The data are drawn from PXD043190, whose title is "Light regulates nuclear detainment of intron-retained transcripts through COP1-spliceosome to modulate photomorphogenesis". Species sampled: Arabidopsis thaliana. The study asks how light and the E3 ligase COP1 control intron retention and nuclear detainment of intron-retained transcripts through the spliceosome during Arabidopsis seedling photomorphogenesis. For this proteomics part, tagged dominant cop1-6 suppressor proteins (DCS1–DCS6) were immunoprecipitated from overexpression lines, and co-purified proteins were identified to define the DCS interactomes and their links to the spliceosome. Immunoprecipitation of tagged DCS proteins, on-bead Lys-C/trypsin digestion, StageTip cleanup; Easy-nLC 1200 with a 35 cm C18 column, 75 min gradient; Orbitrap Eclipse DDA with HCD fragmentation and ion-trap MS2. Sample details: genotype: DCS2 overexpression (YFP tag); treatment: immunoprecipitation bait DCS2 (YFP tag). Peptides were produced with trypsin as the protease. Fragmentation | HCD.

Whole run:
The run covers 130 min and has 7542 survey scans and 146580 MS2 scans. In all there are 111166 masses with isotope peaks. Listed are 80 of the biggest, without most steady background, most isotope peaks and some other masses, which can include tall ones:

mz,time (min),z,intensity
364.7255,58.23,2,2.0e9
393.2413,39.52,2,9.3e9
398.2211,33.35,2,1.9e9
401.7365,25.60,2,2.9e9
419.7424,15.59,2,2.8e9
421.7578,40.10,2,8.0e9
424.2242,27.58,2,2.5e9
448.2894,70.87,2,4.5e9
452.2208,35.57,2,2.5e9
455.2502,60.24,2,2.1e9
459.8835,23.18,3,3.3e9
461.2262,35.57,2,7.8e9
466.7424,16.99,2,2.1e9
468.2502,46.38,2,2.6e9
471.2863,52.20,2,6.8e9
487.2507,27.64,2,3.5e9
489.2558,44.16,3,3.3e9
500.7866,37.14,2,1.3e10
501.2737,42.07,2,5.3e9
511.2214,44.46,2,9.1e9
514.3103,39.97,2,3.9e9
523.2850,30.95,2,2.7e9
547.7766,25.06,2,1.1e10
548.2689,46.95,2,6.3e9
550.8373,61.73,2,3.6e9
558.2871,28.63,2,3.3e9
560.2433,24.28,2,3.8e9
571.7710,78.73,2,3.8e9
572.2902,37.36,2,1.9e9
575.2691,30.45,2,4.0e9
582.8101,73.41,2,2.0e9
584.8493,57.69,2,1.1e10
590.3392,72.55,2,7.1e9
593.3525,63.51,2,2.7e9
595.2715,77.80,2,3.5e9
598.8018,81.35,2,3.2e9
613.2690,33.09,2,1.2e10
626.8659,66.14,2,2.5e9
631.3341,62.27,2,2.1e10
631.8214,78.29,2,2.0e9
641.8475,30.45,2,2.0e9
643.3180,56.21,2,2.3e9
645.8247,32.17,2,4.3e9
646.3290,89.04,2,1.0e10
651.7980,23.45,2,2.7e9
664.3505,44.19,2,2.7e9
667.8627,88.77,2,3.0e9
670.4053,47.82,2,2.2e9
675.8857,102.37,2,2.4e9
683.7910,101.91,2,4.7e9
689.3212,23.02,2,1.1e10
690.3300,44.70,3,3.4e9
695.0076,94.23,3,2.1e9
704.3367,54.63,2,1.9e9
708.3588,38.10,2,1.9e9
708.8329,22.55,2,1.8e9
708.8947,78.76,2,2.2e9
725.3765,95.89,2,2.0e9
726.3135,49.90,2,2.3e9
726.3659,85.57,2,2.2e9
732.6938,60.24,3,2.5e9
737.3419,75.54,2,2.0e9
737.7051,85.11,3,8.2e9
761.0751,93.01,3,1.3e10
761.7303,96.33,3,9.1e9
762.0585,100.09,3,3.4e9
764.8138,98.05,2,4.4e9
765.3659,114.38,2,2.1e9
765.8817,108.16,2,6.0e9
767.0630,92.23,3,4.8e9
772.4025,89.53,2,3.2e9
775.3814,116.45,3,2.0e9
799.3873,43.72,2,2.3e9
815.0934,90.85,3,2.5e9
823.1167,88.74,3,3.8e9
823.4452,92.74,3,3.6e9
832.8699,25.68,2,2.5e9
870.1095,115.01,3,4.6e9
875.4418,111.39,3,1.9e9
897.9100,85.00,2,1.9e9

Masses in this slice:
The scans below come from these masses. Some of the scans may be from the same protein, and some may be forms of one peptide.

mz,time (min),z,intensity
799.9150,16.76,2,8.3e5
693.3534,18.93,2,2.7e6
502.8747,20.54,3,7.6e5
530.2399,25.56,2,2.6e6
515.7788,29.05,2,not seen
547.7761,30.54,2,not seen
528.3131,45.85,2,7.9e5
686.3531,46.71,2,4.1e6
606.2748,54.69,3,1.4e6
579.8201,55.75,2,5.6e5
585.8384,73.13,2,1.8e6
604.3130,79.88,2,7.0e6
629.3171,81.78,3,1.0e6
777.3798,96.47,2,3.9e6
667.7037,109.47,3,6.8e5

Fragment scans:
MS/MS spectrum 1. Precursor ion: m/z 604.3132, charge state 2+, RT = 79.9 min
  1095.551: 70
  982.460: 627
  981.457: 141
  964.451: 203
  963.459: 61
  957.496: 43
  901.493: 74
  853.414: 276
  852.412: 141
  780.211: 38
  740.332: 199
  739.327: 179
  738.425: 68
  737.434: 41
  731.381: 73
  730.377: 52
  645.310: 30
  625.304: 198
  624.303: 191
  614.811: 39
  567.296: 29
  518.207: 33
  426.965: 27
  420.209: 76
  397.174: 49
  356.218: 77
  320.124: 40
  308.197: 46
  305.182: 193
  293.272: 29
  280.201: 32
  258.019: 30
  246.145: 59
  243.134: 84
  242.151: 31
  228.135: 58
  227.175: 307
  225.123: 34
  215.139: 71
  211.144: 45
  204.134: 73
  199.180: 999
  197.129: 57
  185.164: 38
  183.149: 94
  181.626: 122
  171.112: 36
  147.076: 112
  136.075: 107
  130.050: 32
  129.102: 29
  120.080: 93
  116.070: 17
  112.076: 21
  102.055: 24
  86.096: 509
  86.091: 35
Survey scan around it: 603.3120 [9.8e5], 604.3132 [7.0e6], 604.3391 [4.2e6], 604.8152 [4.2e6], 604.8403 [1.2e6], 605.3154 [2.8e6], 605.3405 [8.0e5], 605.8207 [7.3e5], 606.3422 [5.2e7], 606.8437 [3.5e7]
What it could be:
1) LIELDGFDTGK, confident
Marked peaks: 86.096 imm(L/I); 102.055 imm(E); 120.080 imm(F); 129.102 y1-H2O; 199.180 a2; 204.134 y2; 215.139 int IE-CO; 225.123 int IE-H2O; 227.175 b2; 243.134 int IE; 305.182 y3; 320.124 int DGF; 356.218 b3; 420.209 y4; 624.303 y6; 739.327 y7; 852.412 y8; 981.457 y9

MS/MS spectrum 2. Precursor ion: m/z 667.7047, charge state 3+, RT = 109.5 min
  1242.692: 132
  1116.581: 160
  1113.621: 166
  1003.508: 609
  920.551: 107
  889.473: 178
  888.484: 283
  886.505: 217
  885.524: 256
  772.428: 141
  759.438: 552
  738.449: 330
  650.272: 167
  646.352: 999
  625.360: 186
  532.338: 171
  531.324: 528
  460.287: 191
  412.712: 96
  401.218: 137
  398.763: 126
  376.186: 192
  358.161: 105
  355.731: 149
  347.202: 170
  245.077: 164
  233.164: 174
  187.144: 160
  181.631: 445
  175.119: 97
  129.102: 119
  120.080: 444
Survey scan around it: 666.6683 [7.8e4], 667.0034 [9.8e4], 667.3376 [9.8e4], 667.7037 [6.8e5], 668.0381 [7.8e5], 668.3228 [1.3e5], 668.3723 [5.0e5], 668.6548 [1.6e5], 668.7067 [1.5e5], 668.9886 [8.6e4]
What it could be:
1) VNKPSVIFIDEIDALATR, confident
Marked peaks: 120.080 imm(F); 175.119 y1; 245.077 int DE; 347.202 y3; 358.161 int IDE; 376.186 int FID; 460.287 y4; 531.324 y5; 625.360 b6; 646.352 y6; 738.449 b7; 759.438 y7; 885.524 b8; 888.484 y8; 1003.508 y9; 1113.621 b10; 1116.581 y10; 1242.692 b11

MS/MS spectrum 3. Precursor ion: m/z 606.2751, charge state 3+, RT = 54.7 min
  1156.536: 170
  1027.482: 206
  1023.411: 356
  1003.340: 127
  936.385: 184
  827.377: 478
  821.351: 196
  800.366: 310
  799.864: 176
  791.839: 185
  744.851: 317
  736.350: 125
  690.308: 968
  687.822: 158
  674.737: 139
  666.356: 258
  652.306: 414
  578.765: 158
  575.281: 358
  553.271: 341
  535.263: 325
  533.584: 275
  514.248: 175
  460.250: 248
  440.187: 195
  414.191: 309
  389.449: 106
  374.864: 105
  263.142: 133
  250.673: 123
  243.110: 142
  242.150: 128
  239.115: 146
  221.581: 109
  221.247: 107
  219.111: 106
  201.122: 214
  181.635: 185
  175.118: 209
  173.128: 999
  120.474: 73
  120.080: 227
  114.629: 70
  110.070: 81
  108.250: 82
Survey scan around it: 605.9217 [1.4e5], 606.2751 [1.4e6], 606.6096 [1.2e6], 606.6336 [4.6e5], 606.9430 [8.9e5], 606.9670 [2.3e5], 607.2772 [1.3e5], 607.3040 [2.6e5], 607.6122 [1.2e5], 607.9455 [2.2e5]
What it could be:
1) THNSILQSDMDDAVDR, confident
Marked peaks: 110.070 imm(H); 175.118 y1; 239.115 b2; 440.187 b4; 460.250 y4; 535.263 b5-H2O; 553.271 b5; 575.281 y5; 666.356 b6; 690.308 y6; 821.351 y7; 936.385 y8; 1023.411 y9

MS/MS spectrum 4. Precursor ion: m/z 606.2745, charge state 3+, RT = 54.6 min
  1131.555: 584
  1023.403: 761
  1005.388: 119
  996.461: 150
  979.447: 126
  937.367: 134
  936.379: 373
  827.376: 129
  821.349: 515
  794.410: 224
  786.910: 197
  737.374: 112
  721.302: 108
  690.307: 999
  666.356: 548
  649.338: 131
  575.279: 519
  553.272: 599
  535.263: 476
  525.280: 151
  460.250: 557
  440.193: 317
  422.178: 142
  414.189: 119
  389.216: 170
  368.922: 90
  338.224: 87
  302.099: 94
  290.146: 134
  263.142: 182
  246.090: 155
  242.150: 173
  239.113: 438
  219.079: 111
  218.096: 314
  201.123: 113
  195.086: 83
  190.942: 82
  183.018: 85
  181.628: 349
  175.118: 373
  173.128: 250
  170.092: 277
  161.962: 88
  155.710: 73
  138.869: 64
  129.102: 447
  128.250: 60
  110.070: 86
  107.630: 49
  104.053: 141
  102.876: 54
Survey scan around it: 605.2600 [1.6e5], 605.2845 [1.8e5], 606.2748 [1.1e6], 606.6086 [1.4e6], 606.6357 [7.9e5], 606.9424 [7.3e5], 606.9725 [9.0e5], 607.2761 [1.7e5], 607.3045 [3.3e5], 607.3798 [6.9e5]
The same precursor as scan 3 and at about the same time. The peaks in common include scan 3's b6, y1, y4, y5, y6, y7, y8 and y9.
What it could be:
1) THNSILQSDMDDAVDR, confident
Marked peaks: 104.053 imm(M); 110.070 imm(H); 173.128 int SI-CO; 175.118 y1; 201.123 int SI; 239.113 b2; 242.150 int LQ; 290.146 y2; 302.099 int DDA; 389.216 y3; 422.178 b4-H2O; 440.193 b4; 460.250 y4; 525.280 a5; 535.263 b5-H2O; 553.272 b5; 575.279 y5; 649.338 b6-NH3; 666.356 b6; 690.307 y6; 794.410 b7; 821.349 y7; 936.379 y8; 979.447 b9-NH3; 996.461 b9; 1005.388 y9-H2O; 1023.403 y9

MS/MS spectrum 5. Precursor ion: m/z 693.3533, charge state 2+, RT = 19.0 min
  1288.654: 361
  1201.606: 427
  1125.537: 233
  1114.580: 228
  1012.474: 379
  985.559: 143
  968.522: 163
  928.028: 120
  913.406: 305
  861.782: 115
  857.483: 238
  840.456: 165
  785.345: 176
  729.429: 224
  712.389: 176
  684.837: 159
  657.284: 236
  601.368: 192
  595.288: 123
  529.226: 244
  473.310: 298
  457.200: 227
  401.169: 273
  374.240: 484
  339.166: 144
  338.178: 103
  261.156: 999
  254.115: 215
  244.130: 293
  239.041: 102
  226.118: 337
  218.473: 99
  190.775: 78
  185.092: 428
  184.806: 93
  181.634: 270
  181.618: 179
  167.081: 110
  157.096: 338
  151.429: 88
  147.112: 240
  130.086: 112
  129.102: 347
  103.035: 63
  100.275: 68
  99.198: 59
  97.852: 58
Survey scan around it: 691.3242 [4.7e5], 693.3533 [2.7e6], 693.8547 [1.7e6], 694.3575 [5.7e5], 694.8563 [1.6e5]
What it could be:
1) PSSEQQQQVINK, confident
Marked peaks: 129.102 y1-H2O; 130.086 y1-NH3; 147.112 y1; 157.096 a2; 167.081 b2-H2O; 185.092 b2; 244.130 a3; 254.115 b3-H2O; 261.156 y2; 374.240 y3; 401.169 b4; 473.310 y4; 529.226 b5; 601.368 y5; 657.284 b6; 684.837 precursor-NH3++; 712.389 y6-NH3; 729.429 y6; 785.345 b7; 840.456 y7-NH3; 857.483 y7; 913.406 b8; 968.522 y8-NH3; 985.559 y8; 1012.474 b9; 1114.580 y9; 1125.537 b10; 1201.606 y10; 1288.654 y11

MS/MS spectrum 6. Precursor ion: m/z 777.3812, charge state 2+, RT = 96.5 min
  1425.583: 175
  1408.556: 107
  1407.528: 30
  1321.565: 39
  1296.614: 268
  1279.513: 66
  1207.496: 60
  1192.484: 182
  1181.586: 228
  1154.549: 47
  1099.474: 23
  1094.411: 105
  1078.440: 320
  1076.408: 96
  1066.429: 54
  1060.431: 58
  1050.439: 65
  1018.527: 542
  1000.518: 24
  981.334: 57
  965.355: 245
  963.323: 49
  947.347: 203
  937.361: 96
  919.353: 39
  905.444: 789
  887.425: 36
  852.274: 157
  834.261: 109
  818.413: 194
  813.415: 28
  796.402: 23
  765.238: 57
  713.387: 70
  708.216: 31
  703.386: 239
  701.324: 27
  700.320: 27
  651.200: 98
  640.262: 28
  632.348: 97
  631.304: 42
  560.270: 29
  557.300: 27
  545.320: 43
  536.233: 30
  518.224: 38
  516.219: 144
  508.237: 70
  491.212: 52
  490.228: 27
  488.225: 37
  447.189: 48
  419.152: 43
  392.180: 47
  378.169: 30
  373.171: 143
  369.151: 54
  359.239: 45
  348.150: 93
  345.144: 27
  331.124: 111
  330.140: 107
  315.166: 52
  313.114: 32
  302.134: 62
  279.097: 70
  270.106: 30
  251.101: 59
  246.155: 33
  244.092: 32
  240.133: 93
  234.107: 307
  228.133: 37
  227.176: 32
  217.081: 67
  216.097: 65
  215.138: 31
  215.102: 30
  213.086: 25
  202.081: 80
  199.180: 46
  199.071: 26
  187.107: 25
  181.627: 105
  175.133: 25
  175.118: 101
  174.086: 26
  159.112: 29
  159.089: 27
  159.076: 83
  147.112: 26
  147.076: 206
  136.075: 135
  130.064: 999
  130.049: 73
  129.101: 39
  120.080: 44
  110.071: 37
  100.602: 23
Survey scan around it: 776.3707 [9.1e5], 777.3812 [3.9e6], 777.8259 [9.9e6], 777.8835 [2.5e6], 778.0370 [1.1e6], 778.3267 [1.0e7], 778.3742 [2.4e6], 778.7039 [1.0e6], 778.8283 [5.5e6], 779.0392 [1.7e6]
What it could be:
1) ASVDYLSDASWLAR, confident
Marked peaks: 136.075 imm(Y); 159.076 b2; 159.089 imm(W); 175.118 y1; 240.133 b3-H2O; 246.155 y2; 302.134 int SVD; 359.239 y3; 373.171 b4; 392.180 int DYL; 508.237 a5; 518.224 b5-H2O; 536.233 b5; 545.320 y4; 631.304 b6-H2O; 632.348 y5; 703.386 y6; 818.413 y7; 887.425 y8-H2O; 905.444 y8; 1000.518 y9-H2O; 1018.527 y9; 1181.586 y10; 1296.614 y11

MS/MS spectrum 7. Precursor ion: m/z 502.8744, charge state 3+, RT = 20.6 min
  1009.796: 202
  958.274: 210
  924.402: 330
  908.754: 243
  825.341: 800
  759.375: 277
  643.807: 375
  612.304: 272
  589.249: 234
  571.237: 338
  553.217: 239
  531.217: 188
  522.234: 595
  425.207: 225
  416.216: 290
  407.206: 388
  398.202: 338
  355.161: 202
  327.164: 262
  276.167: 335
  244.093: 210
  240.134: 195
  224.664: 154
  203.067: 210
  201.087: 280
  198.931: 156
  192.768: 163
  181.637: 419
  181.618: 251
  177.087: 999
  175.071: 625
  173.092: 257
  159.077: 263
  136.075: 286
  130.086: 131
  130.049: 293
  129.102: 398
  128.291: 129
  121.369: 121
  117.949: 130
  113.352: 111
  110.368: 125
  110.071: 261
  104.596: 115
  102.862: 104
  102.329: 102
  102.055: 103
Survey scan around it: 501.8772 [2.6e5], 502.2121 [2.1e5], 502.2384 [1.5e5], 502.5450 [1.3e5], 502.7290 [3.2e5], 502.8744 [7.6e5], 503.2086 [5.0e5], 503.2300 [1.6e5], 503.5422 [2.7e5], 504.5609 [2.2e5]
What it could be:
1) DSQDHVSSEDMTR, confident
Marked peaks: 102.055 imm(E); 110.071 imm(H); 175.071 a2; 203.067 b2; 276.167 y2; 407.206 y3; 522.234 y4; 825.341 y7; 924.402 y8

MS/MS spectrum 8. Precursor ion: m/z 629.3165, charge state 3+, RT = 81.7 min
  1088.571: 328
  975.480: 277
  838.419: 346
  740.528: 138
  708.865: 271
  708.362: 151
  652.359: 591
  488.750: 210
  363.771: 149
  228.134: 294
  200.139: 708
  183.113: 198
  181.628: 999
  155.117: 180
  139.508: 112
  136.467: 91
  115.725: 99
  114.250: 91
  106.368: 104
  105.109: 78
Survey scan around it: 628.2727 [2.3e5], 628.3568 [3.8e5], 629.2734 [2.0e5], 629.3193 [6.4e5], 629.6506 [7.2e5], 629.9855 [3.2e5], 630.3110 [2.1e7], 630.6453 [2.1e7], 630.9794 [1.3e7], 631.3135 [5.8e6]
What it could be:
1) NLENPMVIHGEPPPWR, fairly confident
Marked peaks: 200.139 a2; 228.134 b2; 652.359 y5; 708.362 y12++; 838.419 y7; 975.480 y8; 1088.571 y9

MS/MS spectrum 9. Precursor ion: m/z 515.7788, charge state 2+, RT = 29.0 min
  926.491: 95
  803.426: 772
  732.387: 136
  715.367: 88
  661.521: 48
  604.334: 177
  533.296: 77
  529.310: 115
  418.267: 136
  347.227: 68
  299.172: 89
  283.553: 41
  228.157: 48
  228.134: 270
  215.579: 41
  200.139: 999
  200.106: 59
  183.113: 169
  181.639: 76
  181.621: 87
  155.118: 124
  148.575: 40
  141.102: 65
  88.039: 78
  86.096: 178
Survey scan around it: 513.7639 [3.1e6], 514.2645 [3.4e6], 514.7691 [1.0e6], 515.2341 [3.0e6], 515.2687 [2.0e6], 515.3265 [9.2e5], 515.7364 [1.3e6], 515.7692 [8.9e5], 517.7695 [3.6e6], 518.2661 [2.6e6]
What it could be:
1) NIAQADASIK, confident
Marked peaks: 86.096 imm(L/I); 88.039 imm(D); 200.139 a2; 228.134 b2; 299.172 b3; 347.227 y3; 418.267 y4; 533.296 y5; 604.334 y6; 715.367 y7-NH3; 732.387 y7; 803.426 y8

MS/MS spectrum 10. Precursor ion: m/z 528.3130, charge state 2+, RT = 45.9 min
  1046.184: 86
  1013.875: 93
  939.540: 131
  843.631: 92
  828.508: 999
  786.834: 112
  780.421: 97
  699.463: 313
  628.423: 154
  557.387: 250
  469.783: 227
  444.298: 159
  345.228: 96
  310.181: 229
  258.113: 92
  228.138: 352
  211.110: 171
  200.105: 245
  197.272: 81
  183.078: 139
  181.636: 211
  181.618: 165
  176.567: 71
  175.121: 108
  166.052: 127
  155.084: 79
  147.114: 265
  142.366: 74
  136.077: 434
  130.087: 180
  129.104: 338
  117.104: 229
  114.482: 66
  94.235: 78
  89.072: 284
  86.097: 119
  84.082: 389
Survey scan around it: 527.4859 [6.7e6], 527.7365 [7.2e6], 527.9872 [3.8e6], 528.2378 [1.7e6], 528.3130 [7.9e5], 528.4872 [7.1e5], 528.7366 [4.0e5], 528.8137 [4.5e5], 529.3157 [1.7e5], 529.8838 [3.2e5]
What it could be:
1) VQEAALVAVR, confident
Marked peaks: 86.097 imm(L/I); 175.121 y1; 211.110 b2-NH3; 228.138 b2; 258.113 int QE; 345.228 y3; 444.298 y4; 469.783 y9-H2O++; 557.387 y5; 628.423 y6; 699.463 y7; 828.508 y8; 939.540 y9-NH3

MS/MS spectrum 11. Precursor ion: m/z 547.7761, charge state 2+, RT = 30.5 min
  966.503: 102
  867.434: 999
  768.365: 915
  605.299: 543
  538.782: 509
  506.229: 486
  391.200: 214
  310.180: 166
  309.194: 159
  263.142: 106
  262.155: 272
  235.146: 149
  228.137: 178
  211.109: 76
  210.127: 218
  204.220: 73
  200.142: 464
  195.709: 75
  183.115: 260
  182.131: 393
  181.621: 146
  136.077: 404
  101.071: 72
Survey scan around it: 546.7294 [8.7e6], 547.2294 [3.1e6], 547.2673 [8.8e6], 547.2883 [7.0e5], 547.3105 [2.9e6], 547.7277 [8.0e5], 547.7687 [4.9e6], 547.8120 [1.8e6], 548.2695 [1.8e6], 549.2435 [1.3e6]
What it could be:
1) QVVYVDESR, confident
Marked peaks: 101.071 a1; 136.077 imm(Y); 200.142 a2; 210.127 b2-H2O; 211.109 b2-NH3; 228.137 b2; 235.146 int VY-CO; 262.155 y2; 263.142 int VY; 309.194 b3-H2O; 310.180 b3-NH3; 391.200 y3; 506.229 y4; 538.782 precursor-H2O++; 605.299 y5; 768.365 y6; 867.434 y7; 966.503 y8

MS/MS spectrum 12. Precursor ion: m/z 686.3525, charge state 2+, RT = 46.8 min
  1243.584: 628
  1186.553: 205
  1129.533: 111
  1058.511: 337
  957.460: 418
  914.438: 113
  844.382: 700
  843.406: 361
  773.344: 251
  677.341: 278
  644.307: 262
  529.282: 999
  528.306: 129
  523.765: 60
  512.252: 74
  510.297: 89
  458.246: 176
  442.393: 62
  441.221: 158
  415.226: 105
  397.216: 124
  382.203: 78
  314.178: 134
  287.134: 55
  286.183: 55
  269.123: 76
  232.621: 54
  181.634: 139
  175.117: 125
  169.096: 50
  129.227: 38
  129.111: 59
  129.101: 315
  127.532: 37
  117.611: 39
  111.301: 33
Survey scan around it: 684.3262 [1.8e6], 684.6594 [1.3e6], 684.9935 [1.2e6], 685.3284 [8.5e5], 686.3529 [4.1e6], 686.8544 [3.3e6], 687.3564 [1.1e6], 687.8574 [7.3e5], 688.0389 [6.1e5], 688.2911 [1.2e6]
What it could be:
1) KGGATLAEDAPWR, confident
Marked peaks: 129.111 imm(R); 169.096 b2-NH3; 175.117 y1; 286.183 a4; 314.178 b4; 397.216 b5-H2O; 415.226 b5; 441.221 y3-NH3; 458.246 y3; 510.297 b6-H2O; 512.252 y4-NH3; 528.306 b6; 529.282 y4; 644.307 y5; 677.341 precursor-H2O++; 773.344 y6; 843.406 b9; 844.382 y7; 914.438 b10; 957.460 y8; 1058.511 y9; 1129.533 y10; 1186.553 y11; 1243.584 y12

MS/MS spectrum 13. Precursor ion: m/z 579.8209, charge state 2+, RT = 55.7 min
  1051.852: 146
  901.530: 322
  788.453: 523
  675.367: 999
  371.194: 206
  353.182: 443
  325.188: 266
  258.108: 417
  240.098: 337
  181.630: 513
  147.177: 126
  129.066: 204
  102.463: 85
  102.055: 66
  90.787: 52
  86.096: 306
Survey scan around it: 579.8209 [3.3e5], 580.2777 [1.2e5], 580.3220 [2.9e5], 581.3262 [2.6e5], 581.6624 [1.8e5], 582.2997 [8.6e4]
What it could be:
1) EQILGAEALSK, leaning
Marked peaks: 86.096 imm(L/I); 102.055 a1; 129.066 int GA; 240.098 b2-H2O; 258.108 b2; 353.182 b3-H2O; 371.194 b3; 675.367 y7; 788.453 y8; 901.530 y9

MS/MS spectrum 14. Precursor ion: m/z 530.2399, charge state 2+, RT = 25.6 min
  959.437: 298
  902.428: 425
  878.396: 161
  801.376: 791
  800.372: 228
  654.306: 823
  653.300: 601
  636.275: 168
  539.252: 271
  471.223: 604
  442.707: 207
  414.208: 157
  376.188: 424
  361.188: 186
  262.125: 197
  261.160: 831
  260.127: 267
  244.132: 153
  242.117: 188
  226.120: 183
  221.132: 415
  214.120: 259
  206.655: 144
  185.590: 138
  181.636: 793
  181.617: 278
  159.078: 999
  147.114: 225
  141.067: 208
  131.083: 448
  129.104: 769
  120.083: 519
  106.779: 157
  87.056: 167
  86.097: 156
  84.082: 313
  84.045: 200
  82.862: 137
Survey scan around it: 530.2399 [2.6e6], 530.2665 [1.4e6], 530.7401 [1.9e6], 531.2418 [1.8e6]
What it could be:
1) TGTFNYDNK, confident
Marked peaks: 84.082 imm(K-NH3); 87.056 imm(N); 120.083 imm(F); 129.104 y1-H2O; 131.083 a2; 141.067 b2-H2O; 147.114 y1; 159.078 b2; 242.117 b3-H2O; 244.132 y2-NH3; 260.127 b3; 261.160 y2; 262.125 int FN; 376.188 y3; 442.707 y7-NH3++; 539.252 y4; 636.275 y5-NH3; 653.300 y5; 800.372 y6

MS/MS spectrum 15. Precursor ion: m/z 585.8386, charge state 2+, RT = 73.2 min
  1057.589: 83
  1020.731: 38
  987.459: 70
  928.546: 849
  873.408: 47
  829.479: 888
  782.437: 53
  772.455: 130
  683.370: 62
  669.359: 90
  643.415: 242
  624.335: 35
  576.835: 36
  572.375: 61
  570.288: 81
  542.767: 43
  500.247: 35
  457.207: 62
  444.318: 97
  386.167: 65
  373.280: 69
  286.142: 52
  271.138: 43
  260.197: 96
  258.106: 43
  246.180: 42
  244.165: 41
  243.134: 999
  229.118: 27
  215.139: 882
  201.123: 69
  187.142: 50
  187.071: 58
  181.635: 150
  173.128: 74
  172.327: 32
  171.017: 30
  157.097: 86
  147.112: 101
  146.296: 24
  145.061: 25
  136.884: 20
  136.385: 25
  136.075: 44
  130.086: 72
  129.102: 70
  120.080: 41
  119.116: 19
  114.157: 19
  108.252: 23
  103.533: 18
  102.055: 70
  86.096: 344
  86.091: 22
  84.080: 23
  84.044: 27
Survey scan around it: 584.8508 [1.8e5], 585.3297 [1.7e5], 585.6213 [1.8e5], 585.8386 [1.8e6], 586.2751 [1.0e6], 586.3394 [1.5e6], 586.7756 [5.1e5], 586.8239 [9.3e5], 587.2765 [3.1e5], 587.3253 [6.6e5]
What it could be:
1) LEVGEAQALLK, confident
Marked peaks: 84.044 imm(E-H2O); 84.080 imm(K-NH3); 86.096 imm(L/I); 102.055 imm(E); 129.102 y1-H2O; 130.086 y1-NH3; 147.112 y1; 157.097 int VG; 187.071 int GE; 201.123 int EV-CO; 215.139 a2; 229.118 int EV; 243.134 b2; 258.106 int GEA; 260.197 y2; 271.138 int AQA; 373.280 y3; 386.167 int GEAQ; 444.318 y4; 572.375 y5; 576.835 precursor-H2O++; 643.415 y6; 772.455 y7; 829.479 y8; 928.546 y9; 1057.589 y10

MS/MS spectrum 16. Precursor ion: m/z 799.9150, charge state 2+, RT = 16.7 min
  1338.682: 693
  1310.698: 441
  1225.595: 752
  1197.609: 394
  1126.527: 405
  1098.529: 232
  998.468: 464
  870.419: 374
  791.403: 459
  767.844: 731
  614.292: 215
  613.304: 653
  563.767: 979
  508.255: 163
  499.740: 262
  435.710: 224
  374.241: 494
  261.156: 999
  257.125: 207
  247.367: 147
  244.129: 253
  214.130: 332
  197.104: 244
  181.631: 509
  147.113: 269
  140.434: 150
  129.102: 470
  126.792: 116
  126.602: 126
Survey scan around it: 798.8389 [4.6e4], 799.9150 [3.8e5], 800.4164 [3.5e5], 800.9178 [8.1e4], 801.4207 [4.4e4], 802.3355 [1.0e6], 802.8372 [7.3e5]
Relative to scan 5, this peptide measures about 213.12 Da heavier. Recurring here: scan 5's y1, y2 and y3. Moved by the same mass: that scan's b4 to 614.292 (b6 here), b6 to 870.419 (b8 here), b7 to 998.468 (b9 here), b8 to 1126.527 (b10 here), b9 to 1225.595 (b11 here).
What it could be:
1) GRPSSEQQQQVINK, confident
Marked peaks: 129.102 y1-H2O; 147.113 y1; 197.104 b2-NH3; 214.130 b2; 244.129 y2-NH3; 257.125 int QQ; 261.156 y2; 374.241 y3; 435.710 b8++; 499.740 b9++; 563.767 b10++; 613.304 b11++; 614.292 b6; 791.403 precursor-NH3++; 870.419 b8; 998.468 b9; 1098.529 a10; 1126.527 b10; 1225.595 b11; 1338.682 b12

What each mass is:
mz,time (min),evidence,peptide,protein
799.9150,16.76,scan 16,GRPSSEQQQQVINK,At2g17695
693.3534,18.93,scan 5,PSSEQQQQVINK,At2g17695
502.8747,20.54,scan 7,DSQDHVSSEDMTR,AGD14
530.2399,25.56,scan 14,TGTFNYDNK,At2g17695
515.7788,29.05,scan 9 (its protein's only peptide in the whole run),NIAQADASIK,PGDH3 (rests on one peptide)
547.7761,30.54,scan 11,QVVYVDESR,At2g17695
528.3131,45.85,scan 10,VQEAALVAVR,FTSHI1
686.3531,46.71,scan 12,KGGATLAEDAPWR,hypothetical protein (A0A178VTC0)
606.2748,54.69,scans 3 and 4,THNSILQSDMDDAVDR,FTSHI1
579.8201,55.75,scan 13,EQILGAEALSK (uncertain),-
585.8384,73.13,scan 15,LEVGEAQALLK,FTSHI1
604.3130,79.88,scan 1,LIELDGFDTGK,FTSHI1
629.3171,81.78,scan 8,NLENPMVIHGEPPPWR,FTSHI1
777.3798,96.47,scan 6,ASVDYLSDASWLAR,FTSHI1
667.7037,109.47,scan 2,VNKPSVIFIDEIDALATR,FTSHI1

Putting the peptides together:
- Scans 1, 2, 3, 4, 6, 8, 10 and 15: 7 peptides of Probable inactive ATP-dependent zinc metalloprotease FTSHI 1, chloroplastic (FTSHI1, O22993). These scans cover residues 235-245, 520-537, 565-575, 651-660, 662-677, 780-793 and 800-815 of its 946 residues.
- Scans 5, 11, 14 and 16: 4 peptides of UPF0548 protein At2g17695 (At2g17695, Q8GXB1). These scans cover residues 7-29 and 116-124 of its 205 residues.